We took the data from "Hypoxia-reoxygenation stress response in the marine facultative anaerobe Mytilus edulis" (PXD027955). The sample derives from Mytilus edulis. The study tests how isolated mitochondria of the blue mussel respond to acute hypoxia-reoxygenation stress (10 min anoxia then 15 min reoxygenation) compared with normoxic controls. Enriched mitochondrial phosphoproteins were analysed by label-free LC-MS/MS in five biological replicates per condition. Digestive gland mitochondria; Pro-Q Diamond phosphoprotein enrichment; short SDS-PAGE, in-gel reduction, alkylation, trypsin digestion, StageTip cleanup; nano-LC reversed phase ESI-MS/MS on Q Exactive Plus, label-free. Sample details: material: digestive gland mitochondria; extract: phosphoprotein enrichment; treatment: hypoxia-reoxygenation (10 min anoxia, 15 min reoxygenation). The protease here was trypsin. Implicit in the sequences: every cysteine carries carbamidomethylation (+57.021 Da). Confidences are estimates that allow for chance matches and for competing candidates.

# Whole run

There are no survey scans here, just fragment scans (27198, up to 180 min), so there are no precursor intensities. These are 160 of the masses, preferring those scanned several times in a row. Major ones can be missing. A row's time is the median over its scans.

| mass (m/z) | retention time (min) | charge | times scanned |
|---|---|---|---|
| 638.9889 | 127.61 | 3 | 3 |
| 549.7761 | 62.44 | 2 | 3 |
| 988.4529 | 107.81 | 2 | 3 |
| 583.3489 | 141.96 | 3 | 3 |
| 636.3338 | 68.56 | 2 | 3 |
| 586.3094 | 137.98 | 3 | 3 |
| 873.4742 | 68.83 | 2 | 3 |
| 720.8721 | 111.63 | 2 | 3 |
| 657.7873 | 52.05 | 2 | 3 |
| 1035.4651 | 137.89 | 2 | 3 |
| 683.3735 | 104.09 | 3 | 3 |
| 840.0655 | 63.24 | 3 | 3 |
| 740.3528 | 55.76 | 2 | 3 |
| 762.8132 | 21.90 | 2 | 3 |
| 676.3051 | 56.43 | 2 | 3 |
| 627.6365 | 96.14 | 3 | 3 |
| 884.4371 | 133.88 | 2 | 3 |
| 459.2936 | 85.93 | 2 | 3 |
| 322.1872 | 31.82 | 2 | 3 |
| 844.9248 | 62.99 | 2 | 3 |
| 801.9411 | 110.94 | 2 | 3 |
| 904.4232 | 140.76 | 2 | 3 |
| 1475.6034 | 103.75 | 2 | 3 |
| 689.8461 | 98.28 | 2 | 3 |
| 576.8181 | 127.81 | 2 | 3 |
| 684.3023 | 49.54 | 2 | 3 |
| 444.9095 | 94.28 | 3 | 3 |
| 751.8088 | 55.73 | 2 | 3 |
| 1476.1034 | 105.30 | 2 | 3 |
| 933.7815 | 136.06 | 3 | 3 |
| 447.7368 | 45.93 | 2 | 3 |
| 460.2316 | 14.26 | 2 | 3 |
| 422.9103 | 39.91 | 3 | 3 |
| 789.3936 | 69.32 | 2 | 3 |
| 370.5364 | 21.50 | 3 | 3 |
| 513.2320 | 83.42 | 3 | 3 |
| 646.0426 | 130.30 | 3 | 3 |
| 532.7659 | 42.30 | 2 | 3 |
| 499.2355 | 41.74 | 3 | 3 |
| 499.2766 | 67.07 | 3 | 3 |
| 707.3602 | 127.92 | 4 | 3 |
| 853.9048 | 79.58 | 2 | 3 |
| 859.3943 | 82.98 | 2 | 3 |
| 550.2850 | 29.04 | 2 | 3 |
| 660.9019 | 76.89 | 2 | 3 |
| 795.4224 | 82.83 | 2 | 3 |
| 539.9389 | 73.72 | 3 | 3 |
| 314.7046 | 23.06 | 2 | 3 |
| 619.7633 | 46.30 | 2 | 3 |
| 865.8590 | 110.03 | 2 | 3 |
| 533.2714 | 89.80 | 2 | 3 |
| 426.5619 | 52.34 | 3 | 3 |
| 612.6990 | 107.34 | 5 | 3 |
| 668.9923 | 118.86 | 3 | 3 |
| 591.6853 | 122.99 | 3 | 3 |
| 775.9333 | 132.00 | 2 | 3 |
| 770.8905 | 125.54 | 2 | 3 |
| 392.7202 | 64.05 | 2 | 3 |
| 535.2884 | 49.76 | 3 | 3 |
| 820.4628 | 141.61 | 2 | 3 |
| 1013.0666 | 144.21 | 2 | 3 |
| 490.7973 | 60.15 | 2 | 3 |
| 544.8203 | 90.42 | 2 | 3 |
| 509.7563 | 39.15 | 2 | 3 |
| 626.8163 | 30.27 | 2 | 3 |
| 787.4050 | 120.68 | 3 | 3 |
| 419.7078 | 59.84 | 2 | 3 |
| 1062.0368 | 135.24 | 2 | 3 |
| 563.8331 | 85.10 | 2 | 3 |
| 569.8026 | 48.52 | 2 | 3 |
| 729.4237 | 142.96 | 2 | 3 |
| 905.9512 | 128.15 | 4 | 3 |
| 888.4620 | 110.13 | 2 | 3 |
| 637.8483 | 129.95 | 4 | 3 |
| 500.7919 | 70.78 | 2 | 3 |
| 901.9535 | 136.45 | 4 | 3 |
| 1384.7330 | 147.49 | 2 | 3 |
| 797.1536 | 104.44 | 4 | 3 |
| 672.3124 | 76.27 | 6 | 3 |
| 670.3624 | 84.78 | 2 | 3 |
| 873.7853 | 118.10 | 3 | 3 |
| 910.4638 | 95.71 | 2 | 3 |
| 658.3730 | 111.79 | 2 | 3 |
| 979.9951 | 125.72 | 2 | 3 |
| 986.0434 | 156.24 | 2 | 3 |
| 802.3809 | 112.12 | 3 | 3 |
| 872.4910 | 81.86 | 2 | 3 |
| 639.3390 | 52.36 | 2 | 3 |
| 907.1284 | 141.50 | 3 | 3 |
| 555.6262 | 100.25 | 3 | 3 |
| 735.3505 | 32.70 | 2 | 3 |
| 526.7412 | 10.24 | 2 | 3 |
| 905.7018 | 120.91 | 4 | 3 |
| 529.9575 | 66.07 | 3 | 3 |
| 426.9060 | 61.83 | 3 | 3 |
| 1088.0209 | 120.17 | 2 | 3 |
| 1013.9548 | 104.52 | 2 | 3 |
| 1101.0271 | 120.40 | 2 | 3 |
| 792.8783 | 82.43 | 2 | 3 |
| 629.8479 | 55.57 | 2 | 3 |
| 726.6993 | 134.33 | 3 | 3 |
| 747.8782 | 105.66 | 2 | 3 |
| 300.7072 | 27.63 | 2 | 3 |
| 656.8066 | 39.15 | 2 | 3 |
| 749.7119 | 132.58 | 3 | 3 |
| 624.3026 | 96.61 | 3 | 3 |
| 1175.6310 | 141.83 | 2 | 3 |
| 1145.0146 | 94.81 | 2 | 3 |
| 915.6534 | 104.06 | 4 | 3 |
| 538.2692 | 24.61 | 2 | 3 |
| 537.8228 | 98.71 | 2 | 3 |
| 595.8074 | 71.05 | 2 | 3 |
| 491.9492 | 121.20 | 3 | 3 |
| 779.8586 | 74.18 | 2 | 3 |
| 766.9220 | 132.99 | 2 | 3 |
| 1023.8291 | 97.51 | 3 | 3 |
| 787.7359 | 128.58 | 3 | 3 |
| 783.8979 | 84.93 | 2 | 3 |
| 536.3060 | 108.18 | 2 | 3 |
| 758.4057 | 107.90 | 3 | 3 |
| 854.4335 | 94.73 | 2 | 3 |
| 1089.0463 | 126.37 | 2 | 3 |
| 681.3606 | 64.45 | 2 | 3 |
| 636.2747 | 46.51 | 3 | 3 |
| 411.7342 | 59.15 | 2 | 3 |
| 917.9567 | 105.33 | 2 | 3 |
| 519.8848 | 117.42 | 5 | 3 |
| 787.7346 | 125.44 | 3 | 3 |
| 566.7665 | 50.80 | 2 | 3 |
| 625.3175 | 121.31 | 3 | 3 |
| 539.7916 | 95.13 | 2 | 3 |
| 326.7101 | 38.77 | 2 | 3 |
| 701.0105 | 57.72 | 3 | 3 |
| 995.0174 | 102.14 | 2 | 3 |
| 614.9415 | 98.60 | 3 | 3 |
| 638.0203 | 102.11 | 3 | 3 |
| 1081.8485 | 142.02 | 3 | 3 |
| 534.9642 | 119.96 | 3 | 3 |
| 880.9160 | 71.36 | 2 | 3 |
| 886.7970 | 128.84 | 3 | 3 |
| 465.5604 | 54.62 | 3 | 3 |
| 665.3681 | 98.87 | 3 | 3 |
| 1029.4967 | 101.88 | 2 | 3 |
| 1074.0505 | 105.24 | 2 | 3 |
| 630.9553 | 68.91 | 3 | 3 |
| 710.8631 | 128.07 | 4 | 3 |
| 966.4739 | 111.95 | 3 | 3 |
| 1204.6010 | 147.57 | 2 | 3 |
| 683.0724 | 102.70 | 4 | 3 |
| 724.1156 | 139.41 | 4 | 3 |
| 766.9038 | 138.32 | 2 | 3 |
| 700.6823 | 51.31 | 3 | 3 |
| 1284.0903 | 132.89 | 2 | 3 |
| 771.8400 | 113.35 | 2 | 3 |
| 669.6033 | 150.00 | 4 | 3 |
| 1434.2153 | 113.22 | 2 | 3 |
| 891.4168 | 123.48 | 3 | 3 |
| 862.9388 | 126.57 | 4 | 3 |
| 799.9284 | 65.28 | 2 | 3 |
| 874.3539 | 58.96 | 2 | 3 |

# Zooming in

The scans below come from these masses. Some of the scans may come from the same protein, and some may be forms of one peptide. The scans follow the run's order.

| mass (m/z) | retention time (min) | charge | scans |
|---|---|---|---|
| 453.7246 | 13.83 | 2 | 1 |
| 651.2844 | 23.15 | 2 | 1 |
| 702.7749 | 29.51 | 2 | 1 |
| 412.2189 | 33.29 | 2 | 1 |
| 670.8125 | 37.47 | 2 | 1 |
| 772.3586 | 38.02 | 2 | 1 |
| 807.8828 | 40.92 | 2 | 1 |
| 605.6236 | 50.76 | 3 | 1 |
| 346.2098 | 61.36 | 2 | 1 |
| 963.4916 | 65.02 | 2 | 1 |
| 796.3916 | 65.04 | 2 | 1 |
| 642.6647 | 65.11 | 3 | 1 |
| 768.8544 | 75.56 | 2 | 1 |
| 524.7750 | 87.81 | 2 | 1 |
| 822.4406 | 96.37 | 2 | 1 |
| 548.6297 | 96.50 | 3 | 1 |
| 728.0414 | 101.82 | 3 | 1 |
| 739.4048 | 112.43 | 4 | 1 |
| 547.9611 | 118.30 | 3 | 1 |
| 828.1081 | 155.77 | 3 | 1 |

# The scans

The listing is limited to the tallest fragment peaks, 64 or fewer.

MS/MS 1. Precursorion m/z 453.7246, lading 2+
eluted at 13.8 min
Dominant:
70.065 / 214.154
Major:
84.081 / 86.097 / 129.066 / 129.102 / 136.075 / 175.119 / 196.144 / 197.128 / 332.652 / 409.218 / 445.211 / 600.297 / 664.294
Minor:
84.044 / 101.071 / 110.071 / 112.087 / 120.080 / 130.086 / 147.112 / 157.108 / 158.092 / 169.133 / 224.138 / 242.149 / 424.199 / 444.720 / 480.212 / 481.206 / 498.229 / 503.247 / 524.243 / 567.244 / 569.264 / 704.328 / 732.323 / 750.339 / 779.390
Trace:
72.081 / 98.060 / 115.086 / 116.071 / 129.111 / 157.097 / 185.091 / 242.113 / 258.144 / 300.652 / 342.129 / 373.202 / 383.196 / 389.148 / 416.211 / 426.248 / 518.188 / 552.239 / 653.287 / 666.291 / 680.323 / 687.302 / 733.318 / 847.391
Ranking:
1. RPEDAYR (prob. 0.99)
Protein: Cyclin-Y,Cyclin-Y-like protein 1,Cyclin-Y-like protein 1-B,Cyclin-Y-like protein 2,Cyclin-Y-like protein 1-A,Putative cyclin-Y-like protein 3 (MEDL_48737, A0A8S3TRR8)
Marked peaks: 175.12 y1, 409.22 y3, 524.24 y4, 653.29 y5, 750.34 y6, 383.20 b3, 498.23 b4, 569.26 b5, 732.32 b6, 157.11 y1-H2O, 158.09 y1-NH3, 733.32 y6-NH3, 480.21 b4-H2O, 481.21 b4-NH3, 552.24 b5-NH3, 129.11 a1, 704.33 a6, 444.72 prec-H2O++, 445.21 prec-NH3++, 342.13 internal PED, 70.07 imm. P, 84.04 imm. E-H2O, 112.09 imm. R-NH3, 136.08 imm. Y

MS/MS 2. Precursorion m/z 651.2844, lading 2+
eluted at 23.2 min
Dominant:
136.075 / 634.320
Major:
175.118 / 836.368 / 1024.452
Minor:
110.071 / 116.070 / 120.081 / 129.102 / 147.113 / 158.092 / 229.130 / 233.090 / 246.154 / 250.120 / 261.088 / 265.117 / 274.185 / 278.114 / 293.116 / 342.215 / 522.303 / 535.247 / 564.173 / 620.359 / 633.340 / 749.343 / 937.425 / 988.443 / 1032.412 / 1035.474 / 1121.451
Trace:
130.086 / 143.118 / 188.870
Ranking:
1. YNSTSDVGTSDR (prob. 0.99)
Protein: cGMP-dependent protein kinase interacting domain-containing protein (MEDL_56045, A0A8S3UKJ2)
Marked peaks: 175.12 y1, 535.25 y5, 634.32 y6, 749.34 y7, 836.37 y8, 937.43 y9, 1024.45 y10, 278.11 b2, 158.09 y1-NH3, 261.09 b2-NH3, 250.12 a2, 136.08 imm. Y

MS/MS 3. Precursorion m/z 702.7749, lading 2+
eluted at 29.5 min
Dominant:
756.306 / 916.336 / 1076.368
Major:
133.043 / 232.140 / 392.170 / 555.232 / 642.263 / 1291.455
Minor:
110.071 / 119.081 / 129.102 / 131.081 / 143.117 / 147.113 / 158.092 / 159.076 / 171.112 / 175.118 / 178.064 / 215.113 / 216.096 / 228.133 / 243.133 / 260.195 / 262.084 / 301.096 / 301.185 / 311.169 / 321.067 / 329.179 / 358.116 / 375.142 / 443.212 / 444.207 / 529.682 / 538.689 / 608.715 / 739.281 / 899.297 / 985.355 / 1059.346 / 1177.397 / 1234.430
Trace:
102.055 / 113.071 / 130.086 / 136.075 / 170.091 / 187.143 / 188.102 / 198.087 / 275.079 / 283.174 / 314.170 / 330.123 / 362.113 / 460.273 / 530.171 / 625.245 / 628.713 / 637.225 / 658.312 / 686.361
Ranking:
1. LGGTCCNSYCGR (prob. 0.99)
Protein: Band 7 domain-containing protein (MEDL_65999, A0A8S3VE92)
Marked peaks: 175.12 y1, 232.14 y2, 392.17 y3, 555.23 y4, 642.26 y5, 756.31 y6, 916.34 y7, 1076.37 y8, 538.69 y8++, 1234.43 y10, 1291.46 y11, 171.11 b2, 228.13 b3, 329.18 b4, 158.09 y1-NH3, 215.11 y2-NH3, 375.14 y3-NH3, 739.28 y6-NH3, 1059.35 y8-NH3, 529.68 y8-H2O++, 530.17 y8-NH3++, 608.72 y10-H2O++, 637.23 y11-H2O++, 311.17 b4-H2O, 143.12 a2, 301.19 a4, 131.08 internal GT-CO, 159.08 internal GT, 198.09 internal GGT-H2O, 216.10 internal GGT, 262.08 internal TC, 275.08 internal CN, 321.07 internal CC, 362.11 internal CNS, 133.04 imm. C(cam), 136.08 imm. Y

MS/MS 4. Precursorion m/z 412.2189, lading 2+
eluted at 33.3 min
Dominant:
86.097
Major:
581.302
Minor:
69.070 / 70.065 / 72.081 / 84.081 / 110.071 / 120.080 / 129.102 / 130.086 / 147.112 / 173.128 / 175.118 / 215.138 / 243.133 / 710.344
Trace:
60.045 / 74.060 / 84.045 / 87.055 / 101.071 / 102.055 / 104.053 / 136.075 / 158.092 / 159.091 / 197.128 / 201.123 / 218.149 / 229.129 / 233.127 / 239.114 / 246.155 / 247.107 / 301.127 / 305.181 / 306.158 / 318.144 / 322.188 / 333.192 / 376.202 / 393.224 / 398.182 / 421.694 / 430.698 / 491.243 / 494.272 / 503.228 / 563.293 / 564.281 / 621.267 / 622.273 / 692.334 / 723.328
Ranking:
1. IESTFAR (prob. 0.99)
Protein: Large ribosomal subunit protein bL17m (MEDL_42786, A0A8S3TEI0)
Marked peaks: 175.12 y1, 246.16 y2, 393.22 y3, 494.27 y4, 581.30 y5, 710.34 y6, 243.13 b2, 158.09 y1-NH3, 229.13 y2-NH3, 563.29 y5-H2O, 564.28 y5-NH3, 692.33 y6-H2O, 215.14 a2, 60.05 imm. S, 74.06 imm. T, 84.05 imm. E-H2O, 86.10 imm. L/I, 102.06 imm. E, 120.08 imm. F

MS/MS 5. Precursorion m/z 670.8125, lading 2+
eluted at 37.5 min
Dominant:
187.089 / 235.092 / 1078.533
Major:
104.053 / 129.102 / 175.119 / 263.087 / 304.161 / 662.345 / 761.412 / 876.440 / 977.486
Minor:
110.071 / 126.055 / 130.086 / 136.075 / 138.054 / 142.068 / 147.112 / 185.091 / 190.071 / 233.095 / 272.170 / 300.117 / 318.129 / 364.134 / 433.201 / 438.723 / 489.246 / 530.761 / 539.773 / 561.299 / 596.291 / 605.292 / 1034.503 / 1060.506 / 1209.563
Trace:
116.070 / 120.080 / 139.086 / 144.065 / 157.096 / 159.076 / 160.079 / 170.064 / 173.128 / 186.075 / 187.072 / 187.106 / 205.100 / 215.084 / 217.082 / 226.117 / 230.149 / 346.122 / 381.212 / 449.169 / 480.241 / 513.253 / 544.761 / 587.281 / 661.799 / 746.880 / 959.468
Ranking:
1. MMTTDVTKEER (prob. 0.99)
Protein: RHBDL1_2_3 (MEDL_54629, A0A8S3U9E9)
Marked peaks: 175.12 y1, 304.16 y2, 433.20 y3, 561.30 y4, 662.35 y5, 761.41 y6, 381.21 y6++, 876.44 y7, 438.72 y7++, 977.49 y8, 489.25 y8++, 1078.53 y9, 539.77 y9++, 1209.56 y10, 605.29 y10++, 263.09 b2, 364.13 b3, 959.47 y8-H2O, 480.24 y8-H2O++, 1060.51 y9-H2O, 530.76 y9-H2O++, 596.29 y10-H2O++, 346.12 b3-H2O, 235.09 a2, 661.80 prec-H2O++, 205.10 internal MT-CO, 215.08 internal MT-H2O, 217.08 internal TD, 230.15 internal TK, 233.10 internal MT, 300.12 internal TTD-H2O, 318.13 internal TTD, 449.17 internal MTTD, 104.05 imm. M

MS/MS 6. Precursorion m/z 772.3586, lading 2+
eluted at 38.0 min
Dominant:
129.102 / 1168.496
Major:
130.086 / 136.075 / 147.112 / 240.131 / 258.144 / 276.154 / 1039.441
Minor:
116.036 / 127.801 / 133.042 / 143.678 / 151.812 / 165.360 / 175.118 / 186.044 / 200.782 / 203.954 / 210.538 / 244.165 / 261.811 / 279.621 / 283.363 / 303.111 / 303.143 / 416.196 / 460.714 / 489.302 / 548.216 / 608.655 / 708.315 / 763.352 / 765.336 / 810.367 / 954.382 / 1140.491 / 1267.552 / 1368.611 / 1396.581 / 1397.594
Ranking:
1. YRVCETTEEVEK picked at isotope +1 (prob. 0.90)
Protein: LSC2 (MEDL_37674, A0A8S3T1M2)
Marked peaks: 147.11 y1, 276.15 y2, 708.32 b5, 1039.44 b8, 1168.50 b9, 1267.55 b10, 1396.58 b11, 129.10 y1-H2O, 130.09 y1-NH3, 258.14 y2-H2O, 303.14 b2-NH3, 1140.49 a9, 1368.61 a11, 763.35 prec-NH3++, 133.04 imm. C(cam), 136.08 imm. Y, 1397.59 b11 iso1

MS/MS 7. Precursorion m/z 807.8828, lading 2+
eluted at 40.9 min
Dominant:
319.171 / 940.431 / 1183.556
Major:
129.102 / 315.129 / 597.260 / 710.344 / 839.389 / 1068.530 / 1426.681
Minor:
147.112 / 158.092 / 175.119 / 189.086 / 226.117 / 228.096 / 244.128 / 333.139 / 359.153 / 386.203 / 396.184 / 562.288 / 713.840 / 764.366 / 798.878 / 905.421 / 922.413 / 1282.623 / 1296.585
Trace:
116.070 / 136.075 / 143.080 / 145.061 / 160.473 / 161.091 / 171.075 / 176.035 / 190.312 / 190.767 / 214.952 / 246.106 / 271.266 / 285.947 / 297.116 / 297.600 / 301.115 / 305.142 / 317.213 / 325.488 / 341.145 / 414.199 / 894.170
Ranking: no confident match

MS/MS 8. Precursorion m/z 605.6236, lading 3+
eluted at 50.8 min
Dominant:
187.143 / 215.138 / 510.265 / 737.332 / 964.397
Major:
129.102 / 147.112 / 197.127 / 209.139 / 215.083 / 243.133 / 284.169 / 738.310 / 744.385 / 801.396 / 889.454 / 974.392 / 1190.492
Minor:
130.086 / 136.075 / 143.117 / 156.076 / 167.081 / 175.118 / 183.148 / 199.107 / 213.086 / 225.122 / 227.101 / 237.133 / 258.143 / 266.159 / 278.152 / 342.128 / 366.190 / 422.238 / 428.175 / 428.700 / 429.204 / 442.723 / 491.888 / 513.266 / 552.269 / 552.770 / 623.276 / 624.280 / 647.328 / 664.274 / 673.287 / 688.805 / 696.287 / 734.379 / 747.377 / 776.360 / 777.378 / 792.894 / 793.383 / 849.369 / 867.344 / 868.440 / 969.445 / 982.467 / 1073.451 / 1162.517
Ranking:
1. ELVPEDYSTRDPEHK (prob. 0.99)
Protein: Cyclin-Y,Cyclin-Y-like protein 1,Cyclin-Y-like protein 1-B,Cyclin-Y-like protein 2,Cyclin-Y-like protein 1-A,Putative cyclin-Y-like protein 3 (MEDL_48737, A0A8S3TRR8)
Marked peaks: 147.11 y1, 284.17 y2, 510.27 y4, 624.28 y10++, 688.81 y11++, 737.33 y12++, 491.89 y12+++, 243.13 b2, 129.10 y1-H2O, 130.09 y1-NH3, 266.16 y2-H2O, 225.12 b2-H2O, 215.14 a2, 342.13 internal PED, 136.08 imm. Y

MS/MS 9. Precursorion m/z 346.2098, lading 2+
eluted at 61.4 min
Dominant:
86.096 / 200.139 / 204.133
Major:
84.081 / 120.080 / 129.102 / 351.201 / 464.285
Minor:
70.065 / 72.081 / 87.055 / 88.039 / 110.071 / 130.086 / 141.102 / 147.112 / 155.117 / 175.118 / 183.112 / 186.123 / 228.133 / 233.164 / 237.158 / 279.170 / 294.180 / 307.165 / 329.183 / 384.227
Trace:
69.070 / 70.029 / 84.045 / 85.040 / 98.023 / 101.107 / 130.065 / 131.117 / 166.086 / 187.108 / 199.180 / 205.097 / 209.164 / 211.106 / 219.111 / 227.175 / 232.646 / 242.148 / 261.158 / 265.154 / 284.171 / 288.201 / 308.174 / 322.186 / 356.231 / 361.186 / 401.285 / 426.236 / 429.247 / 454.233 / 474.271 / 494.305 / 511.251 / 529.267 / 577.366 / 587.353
Ranking: no reliable match

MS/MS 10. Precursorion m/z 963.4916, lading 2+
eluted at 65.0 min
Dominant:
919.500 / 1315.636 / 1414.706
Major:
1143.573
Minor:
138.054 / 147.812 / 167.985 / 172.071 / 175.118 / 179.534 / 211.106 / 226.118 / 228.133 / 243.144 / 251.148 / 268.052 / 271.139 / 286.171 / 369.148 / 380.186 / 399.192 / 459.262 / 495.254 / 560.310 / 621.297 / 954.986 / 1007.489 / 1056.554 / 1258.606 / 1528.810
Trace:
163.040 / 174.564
Ranking:
1. GNVQLVGDSHPYVTAVNR (prob. 0.99)
Protein: CYP4B1 (MEDL_1267, A0A8S3PP86)
Marked peaks: 175.12 y1, 459.26 y4, 560.31 y5, 919.50 y8, 1056.55 y9, 1143.57 y10, 1258.61 y11, 1315.64 y12, 1414.71 y13, 172.07 b2, 271.14 b3, 399.19 b4, 1007.49 b10, 621.30 y11-NH3++, 495.25 b5-NH3, 243.14 a3, 954.99 prec-NH3++, 228.13 internal VQ

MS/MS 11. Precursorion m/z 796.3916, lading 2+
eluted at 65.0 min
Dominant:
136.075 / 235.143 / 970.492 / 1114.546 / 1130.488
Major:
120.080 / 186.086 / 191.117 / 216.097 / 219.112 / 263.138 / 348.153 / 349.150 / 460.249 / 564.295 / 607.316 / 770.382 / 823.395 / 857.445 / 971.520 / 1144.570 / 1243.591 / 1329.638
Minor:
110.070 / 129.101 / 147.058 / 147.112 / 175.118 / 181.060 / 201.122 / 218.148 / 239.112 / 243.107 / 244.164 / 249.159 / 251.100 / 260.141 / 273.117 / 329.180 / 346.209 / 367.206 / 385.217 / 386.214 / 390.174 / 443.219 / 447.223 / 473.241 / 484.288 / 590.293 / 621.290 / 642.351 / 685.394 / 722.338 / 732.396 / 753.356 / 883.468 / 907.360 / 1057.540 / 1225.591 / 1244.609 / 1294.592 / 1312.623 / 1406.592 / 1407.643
Ranking:
1. VYSQGSSLYFNQAK (prob. 0.99)
Protein: FAS1 domain-containing protein (MEDL_61336, A0A8S3UVK6)
Marked peaks: 147.11 y1, 218.15 y2, 346.21 y3, 460.25 y4, 607.32 y5, 770.38 y6, 883.47 y7, 970.49 y8, 1114.55 y10, 1329.64 y12, 263.14 b2, 129.10 y1-H2O, 201.12 y2-NH3, 329.18 y3-NH3, 443.22 y4-NH3, 590.29 y5-NH3, 753.36 y6-NH3, 1225.59 y11-NH3, 1312.62 y12-NH3, 235.14 a2, 186.09 internal QG, 216.10 internal SQ, 243.11 internal NQ, 251.10 internal YS, 273.12 internal SQG, 390.17 internal FNQ, 120.08 imm. F, 136.08 imm. Y

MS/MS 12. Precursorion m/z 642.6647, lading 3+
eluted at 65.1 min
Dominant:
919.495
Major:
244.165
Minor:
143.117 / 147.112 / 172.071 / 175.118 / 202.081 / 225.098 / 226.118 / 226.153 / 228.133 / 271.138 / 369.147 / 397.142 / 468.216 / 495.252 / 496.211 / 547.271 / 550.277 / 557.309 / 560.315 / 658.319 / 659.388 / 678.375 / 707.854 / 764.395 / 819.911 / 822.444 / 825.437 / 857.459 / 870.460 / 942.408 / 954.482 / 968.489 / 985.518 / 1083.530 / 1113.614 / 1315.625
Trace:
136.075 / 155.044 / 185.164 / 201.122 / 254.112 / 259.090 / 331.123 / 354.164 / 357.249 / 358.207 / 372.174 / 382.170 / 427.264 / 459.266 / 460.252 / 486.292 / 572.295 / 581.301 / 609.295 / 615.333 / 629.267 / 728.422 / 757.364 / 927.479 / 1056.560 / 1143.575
Same neutral mass as scan 10, at another charge and at about the same time. The peaks in common include scan 10's b3, y1, y4, y5, y8, y9, y10 and y12.
Ranking:
1. GNVQLVGDSHPYVTAVNR (prob. 0.99)
Protein: CYP4B1 (MEDL_1267, A0A8S3PP86)
Marked peaks: 175.12 y1, 459.27 y4, 560.32 y5, 659.39 y6, 822.44 y7, 919.50 y8, 460.25 y8++, 1056.56 y9, 1143.58 y10, 572.30 y10++, 1315.63 y12, 658.32 y12++, 707.85 y13++, 764.40 y14++, 172.07 b2, 271.14 b3, 819.91 y15-NH3++, 155.04 b2-NH3, 254.11 b3-NH3, 382.17 b4-NH3, 495.25 b5-NH3, 201.12 internal VT, 225.10 internal SH, 228.13 internal VQ, 397.14 internal GDSH, 136.08 imm. Y

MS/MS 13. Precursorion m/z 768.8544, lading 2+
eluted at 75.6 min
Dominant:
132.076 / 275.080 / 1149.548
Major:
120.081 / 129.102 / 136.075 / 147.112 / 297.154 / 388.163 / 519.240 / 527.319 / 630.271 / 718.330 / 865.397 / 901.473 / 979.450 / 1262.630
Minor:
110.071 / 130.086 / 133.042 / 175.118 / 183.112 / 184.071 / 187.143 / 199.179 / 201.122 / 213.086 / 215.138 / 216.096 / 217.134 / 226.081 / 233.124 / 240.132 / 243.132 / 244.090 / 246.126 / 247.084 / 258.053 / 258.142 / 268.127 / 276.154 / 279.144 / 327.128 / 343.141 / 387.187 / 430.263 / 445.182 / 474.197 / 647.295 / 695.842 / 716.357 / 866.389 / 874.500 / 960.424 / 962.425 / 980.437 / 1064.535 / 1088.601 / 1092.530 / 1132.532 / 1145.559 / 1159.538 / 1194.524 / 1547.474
Ranking:
1. NCIGLNFAQNEEK (prob. 0.90)
Protein: CYP4B1 (MEDL_1267, A0A8S3PP86)
Marked peaks: 147.11 y1, 276.15 y2, 519.24 y4, 647.30 y5, 718.33 y6, 865.40 y7, 979.45 y8, 1092.53 y9, 1149.55 y10, 1262.63 y11, 275.08 b2, 388.16 b3, 445.18 b4, 1132.53 b10, 129.10 y1-H2O, 130.09 y1-NH3, 258.14 y2-H2O, 387.19 y3-H2O, 630.27 y5-NH3, 962.43 y8-NH3, 258.05 b2-NH3, 247.08 a2, 216.10 internal NE-CO, 226.08 internal NE-H2O, 244.09 internal NE, 120.08 imm. F, 133.04 imm. C(cam)

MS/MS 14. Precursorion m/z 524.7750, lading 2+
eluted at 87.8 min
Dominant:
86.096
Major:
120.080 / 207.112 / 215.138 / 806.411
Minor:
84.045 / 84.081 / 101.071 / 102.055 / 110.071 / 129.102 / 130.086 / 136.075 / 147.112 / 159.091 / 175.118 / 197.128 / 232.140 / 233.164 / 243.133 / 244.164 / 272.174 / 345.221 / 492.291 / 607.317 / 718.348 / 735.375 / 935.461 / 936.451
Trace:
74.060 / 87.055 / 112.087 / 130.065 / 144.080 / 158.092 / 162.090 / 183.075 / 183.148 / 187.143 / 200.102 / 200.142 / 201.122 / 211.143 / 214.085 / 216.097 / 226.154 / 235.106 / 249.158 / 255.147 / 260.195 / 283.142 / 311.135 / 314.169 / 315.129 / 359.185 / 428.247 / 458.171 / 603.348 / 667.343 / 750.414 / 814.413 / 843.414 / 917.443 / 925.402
Ranking:
1. EIANEFLGR (prob. 0.65)
2. IEANEFLGR (prob. 0.35)
These differ by one swap of neighbours.
Protein: DDE Tnp4 domain-containing protein (MEDL_43410, A0A8S3TJR8), if the peptide is right
Marked peaks, assuming the first: 175.12 y1, 232.14 y2, 345.22 y3, 492.29 y4, 735.38 y6, 806.41 y7, 243.13 b2, 314.17 b3, 158.09 y1-NH3, 718.35 y6-NH3, 359.19 y6-H2O++, 102.06 a1, 215.14 a2, 315.13 internal ANE, 84.05 imm. E-H2O, 86.10 imm. L/I, 87.06 imm. N, 112.09 imm. R-NH3, 120.08 imm. F

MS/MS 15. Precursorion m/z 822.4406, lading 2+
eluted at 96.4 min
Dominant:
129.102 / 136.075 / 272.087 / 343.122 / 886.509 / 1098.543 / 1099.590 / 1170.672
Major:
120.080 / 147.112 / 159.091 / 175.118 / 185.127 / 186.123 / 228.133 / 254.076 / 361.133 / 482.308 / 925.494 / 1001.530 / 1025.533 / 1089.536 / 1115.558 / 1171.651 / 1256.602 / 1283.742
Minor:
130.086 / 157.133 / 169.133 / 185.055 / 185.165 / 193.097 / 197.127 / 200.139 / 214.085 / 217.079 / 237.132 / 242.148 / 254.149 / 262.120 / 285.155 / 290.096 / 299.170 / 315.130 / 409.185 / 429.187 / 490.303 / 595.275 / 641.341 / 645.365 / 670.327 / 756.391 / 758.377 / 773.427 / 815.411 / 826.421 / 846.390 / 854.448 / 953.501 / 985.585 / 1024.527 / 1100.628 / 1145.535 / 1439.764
Ranking:
1. DSSALANVLQYHVVK (prob. 0.99)
Protein: FAS1 domain-containing protein (MEDL_61336, A0A8S3UVK6)
Marked peaks: 147.11 y1, 482.31 y4, 645.37 y5, 773.43 y6, 886.51 y7, 985.59 y8, 1170.67 y10, 1283.74 y11, 290.10 b3, 361.13 b4, 129.10 y1-H2O, 130.09 y1-NH3, 756.39 y6-NH3, 185.06 b2-H2O, 272.09 b3-H2O, 343.12 b4-H2O, 1145.54 b11-NH3, 285.16 internal ANV, 299.17 internal LAN, 429.19 internal QYH, 136.08 imm. Y

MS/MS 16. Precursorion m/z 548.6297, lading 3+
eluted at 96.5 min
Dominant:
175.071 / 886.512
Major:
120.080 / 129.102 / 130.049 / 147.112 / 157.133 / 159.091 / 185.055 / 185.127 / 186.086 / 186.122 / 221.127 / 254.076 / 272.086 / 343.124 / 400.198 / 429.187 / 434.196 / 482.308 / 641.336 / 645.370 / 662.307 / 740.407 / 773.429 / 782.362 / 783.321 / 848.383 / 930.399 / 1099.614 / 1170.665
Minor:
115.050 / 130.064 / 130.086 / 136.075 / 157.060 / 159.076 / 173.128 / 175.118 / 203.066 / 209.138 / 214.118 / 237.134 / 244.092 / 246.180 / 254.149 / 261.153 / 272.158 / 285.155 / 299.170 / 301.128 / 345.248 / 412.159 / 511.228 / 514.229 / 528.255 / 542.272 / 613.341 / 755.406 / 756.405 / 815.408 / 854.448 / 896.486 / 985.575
Same neutral mass as scan 15, at another charge and at about the same time. The peaks in common include that scan's y1, y4, y5, y6, y7, y8 and y10.
Ranking:
1. DSSALANVLQYHVVK (prob. 0.99)
Protein: FAS1 domain-containing protein (MEDL_61336, A0A8S3UVK6)
Marked peaks: 147.11 y1, 246.18 y2, 345.25 y3, 173.13 y3++, 482.31 y4, 645.37 y5, 773.43 y6, 886.51 y7, 985.58 y8, 1099.61 y9, 1170.67 y10, 203.07 b2, 129.10 y1-H2O, 130.09 y1-NH3, 756.41 y6-NH3, 185.06 b2-H2O, 272.09 b3-H2O, 343.12 b4-H2O, 175.07 a2, 254.15 internal SAL-H2O, 272.16 internal SAL, 285.16 internal ANV, 299.17 internal LAN, 400.20 internal YHV, 429.19 internal QYH, 528.26 internal QYHV, 542.27 internal LQYH, 136.08 imm. Y

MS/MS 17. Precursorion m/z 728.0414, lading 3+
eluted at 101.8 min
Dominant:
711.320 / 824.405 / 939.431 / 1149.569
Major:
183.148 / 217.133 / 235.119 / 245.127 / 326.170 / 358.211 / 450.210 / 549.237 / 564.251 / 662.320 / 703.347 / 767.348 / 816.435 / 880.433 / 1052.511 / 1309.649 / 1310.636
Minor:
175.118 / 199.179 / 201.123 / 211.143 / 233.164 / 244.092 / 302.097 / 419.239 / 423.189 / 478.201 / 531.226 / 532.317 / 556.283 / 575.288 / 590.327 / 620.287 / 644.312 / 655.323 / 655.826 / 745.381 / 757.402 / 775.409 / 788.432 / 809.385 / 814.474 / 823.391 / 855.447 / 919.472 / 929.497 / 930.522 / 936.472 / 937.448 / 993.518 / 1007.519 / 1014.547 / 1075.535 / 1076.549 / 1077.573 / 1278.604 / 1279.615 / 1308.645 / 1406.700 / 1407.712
Ranking:
1. ENPHAIIKEPIDIFNGMSR picked at isotope +1 (prob. 0.99)
Protein: LSC2 (MEDL_37674, A0A8S3T1M2)
Marked peaks: 175.12 y1, 450.21 y4, 564.25 y5, 711.32 y6, 824.41 y7, 939.43 y8, 1052.51 y9, 1149.57 y10, 575.29 y10++, 1278.60 y11, 1406.70 y12, 244.09 b2, 478.20 b4, 549.24 b5, 662.32 b6, 775.41 b7, 245.13 y2-NH3, 531.23 b5-H2O, 644.31 b6-H2O, 757.40 b7-H2O, 183.15 internal PI-CO, 211.14 internal PI, 235.12 internal PH, 326.17 internal PID, 419.24 internal PHAI, 1279.62 y11 iso1, 1407.71 y12 iso1

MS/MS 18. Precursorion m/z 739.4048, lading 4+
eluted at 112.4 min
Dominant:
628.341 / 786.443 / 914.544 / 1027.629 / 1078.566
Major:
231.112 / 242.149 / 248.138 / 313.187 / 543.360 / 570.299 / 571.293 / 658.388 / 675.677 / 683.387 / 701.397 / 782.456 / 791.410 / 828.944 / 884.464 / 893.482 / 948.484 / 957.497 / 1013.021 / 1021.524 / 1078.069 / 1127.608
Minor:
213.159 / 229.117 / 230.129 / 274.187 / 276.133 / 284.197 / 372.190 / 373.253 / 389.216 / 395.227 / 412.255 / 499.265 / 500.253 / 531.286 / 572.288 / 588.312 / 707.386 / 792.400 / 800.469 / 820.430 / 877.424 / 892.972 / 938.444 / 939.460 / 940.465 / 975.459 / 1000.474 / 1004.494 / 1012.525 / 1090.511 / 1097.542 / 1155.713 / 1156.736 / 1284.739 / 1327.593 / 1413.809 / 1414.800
Ranking:
1. QFIQALVLQEQNEEEKLKQDAVVVR (prob. 0.99)
Protein: Band 7 domain-containing protein (MEDL_65999, A0A8S3VE92)
Marked peaks: 274.19 y2, 373.25 y3, 543.36 y5, 658.39 y6, 786.44 y7, 914.54 y8, 1027.63 y9, 1155.71 y10, 1284.74 y11, 1413.81 y12, 828.94 y14++, 892.97 y15++, 957.50 y16++, 1021.52 y17++, 1078.07 y18++, 1127.61 y19++, 707.39 y24++++, 276.13 b2, 389.22 b3, 588.31 b5, 701.40 b6, 800.47 b7, 820.43 y14-NH3++, 884.46 y15-NH3++, 948.48 y16-H2O++, 1013.02 y17-NH3++, 372.19 b3-NH3, 499.27 b4-H2O, 500.25 b4-NH3, 570.30 b5-H2O, 571.29 b5-NH3, 683.39 b6-H2O, 782.46 b7-H2O, 1012.53 b17-NH3++, 248.14 a2, 213.16 internal LV, 242.15 internal IQ, 284.20 internal ALV, 313.19 internal IQA, 412.26 internal QALV, 1078.57 y18++ iso1, 1414.80 y12 iso1

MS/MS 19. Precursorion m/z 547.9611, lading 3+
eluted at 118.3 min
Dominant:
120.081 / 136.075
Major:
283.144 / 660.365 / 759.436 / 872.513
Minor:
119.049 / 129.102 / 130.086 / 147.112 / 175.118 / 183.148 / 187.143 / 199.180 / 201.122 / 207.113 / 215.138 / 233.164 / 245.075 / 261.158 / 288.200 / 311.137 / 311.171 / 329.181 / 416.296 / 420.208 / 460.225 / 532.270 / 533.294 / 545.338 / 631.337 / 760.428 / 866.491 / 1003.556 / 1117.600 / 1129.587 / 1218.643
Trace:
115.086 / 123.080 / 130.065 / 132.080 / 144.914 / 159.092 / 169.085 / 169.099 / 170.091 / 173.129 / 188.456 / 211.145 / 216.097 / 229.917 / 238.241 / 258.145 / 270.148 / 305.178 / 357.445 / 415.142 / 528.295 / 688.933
Ranking:
1. YFLTNMLVDELRK (prob. 0.99)
Protein: Large ribosomal subunit protein bL17m (MEDL_42786, A0A8S3TEI0)
Marked peaks: 147.11 y1, 416.30 y3, 545.34 y4, 660.37 y5, 759.44 y6, 872.51 y7, 1003.56 y8, 1117.60 y9, 1218.64 y10, 311.14 b2, 129.10 y1-H2O, 130.09 y1-NH3, 283.14 a2, 187.14 internal LT-CO, 215.14 internal LT, 216.10 internal TN, 233.16 internal FL-CO, 245.08 internal DE, 261.16 internal FL, 311.17 internal LTN-H2O, 329.18 internal LTN, 120.08 imm. F, 136.08 imm. Y

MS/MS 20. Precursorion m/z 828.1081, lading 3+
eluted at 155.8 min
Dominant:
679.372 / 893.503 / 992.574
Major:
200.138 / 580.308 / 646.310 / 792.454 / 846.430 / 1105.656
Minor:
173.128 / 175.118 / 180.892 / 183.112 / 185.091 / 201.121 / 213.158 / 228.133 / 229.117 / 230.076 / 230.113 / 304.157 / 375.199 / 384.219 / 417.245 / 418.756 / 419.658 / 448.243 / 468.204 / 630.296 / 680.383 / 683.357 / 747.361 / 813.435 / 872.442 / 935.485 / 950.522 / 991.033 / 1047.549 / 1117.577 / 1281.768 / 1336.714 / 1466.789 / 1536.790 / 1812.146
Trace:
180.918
Ranking:
1. NLFSAAQLTAECAIVTLVYLER (prob. 0.99)
Protein: Cyclin-Y,Cyclin-Y-like protein 1,Cyclin-Y-like protein 1-B,Cyclin-Y-like protein 2,Cyclin-Y-like protein 1-A,Putative cyclin-Y-like protein 3 (MEDL_48737, A0A8S3TRR8)
Marked peaks: 175.12 y1, 304.16 y2, 417.25 y3, 580.31 y4, 679.37 y5, 792.45 y6, 893.50 y7, 992.57 y8, 1105.66 y9, 1336.71 y11, 1536.79 y13, 228.13 b2, 375.20 b3, 200.14 a2, 173.13 internal VT-CO, 183.11 internal VT-H2O, 201.12 internal VT, 213.16 internal IV, 230.11 internal SAA, 384.22 internal AAQL

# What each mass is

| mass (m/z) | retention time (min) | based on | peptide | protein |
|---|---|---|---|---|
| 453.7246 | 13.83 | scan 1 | RPEDAYR | Cyclin-Y,Cyclin-Y-like protein 1,Cyclin-Y-like protein 1-B,Cyclin-Y-like protein 2,Cyclin-Y-like protein 1-A,Putative cyclin-Y-like protein 3 (A0A8S3TRR8) |
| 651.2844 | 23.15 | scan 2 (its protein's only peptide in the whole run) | YNSTSDVGTSDR | cGMP-dependent protein kinase interacting domain-containing protein (A0A8S3UKJ2) (rests on one peptide) |
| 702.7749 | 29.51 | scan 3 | LGGTCCNSYCGR | Band 7 domain-containing protein (A0A8S3VE92) |
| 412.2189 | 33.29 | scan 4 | IESTFAR | Large ribosomal subunit protein bL17m (A0A8S3TEI0) |
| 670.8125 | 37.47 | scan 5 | MMTTDVTKEER | RHBDL1_2_3 (A0A8S3U9E9) |
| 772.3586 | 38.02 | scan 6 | YRVCETTEEVEK picked at isotope +1 | LSC2 (A0A8S3T1M2) |
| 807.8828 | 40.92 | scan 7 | not assigned | - |
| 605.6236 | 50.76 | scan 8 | ELVPEDYSTRDPEHK | Cyclin-Y,Cyclin-Y-like protein 1,Cyclin-Y-like protein 1-B,Cyclin-Y-like protein 2,Cyclin-Y-like protein 1-A,Putative cyclin-Y-like protein 3 (A0A8S3TRR8) |
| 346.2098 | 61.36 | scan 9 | not assigned | - |
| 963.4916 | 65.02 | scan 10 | GNVQLVGDSHPYVTAVNR | CYP4B1 (A0A8S3PP86) |
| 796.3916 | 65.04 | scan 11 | VYSQGSSLYFNQAK | FAS1 domain-containing protein (A0A8S3UVK6) |
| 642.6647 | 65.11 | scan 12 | GNVQLVGDSHPYVTAVNR | CYP4B1 (A0A8S3PP86) |
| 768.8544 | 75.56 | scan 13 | NCIGLNFAQNEEK | CYP4B1 (A0A8S3PP86) |
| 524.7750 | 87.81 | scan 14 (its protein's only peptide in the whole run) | EIANEFLGR (uncertain) | DDE Tnp4 domain-containing protein (A0A8S3TJR8), if the peptide is right (rests on one peptide) |
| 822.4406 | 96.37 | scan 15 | DSSALANVLQYHVVK | FAS1 domain-containing protein (A0A8S3UVK6) |
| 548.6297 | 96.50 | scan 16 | DSSALANVLQYHVVK | FAS1 domain-containing protein (A0A8S3UVK6) |
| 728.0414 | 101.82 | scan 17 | ENPHAIIKEPIDIFNGMSR picked at isotope +1 | LSC2 (A0A8S3T1M2) |
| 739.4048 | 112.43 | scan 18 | QFIQALVLQEQNEEEKLKQDAVVVR | Band 7 domain-containing protein (A0A8S3VE92) |
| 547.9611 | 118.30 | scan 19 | YFLTNMLVDELRK | Large ribosomal subunit protein bL17m (A0A8S3TEI0) |
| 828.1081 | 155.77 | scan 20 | NLFSAAQLTAECAIVTLVYLER | Cyclin-Y,Cyclin-Y-like protein 1,Cyclin-Y-like protein 1-B,Cyclin-Y-like protein 2,Cyclin-Y-like protein 1-A,Putative cyclin-Y-like protein 3 (A0A8S3TRR8) |

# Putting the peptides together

- Scans 1, 8 and 20: 3 peptides of Cyclin-Y,Cyclin-Y-like protein 1,Cyclin-Y-like protein 1-B,Cyclin-Y-like protein 2,Cyclin-Y-like protein 1-A,Putative cyclin-Y-like protein 3 (MEDL_48737, A0A8S3TRR8). These scans cover residues 17-23, 175-189 and 197-218 of its 360 residues.
- Scans 3 and 18: 2 peptides of Band 7 domain-containing protein (MEDL_65999, A0A8S3VE92). These scans cover residues 235-246 and 286-310 of its 410 residues.
- Scans 4 and 19: 2 peptides of Large ribosomal subunit protein bL17m (MEDL_42786, A0A8S3TEI0). These scans cover residues 44-50 and 146-158 of its 213 residues.
- Scans 6 and 17: 2 peptides of LSC2 (MEDL_37674, A0A8S3T1M2). These scans cover residues 60-71 and 187-205 of its 422 residues.
- Scans 10, 12 and 13: 2 peptides of CYP4B1 (MEDL_1267, A0A8S3PP86). These scans cover residues 200-217 and 426-438 of its 490 residues.
- Scans 11, 15 and 16: 2 peptides of FAS1 domain-containing protein (MEDL_61336, A0A8S3UVK6). These scans cover residues 75-89 and 113-126 of its 315 residues.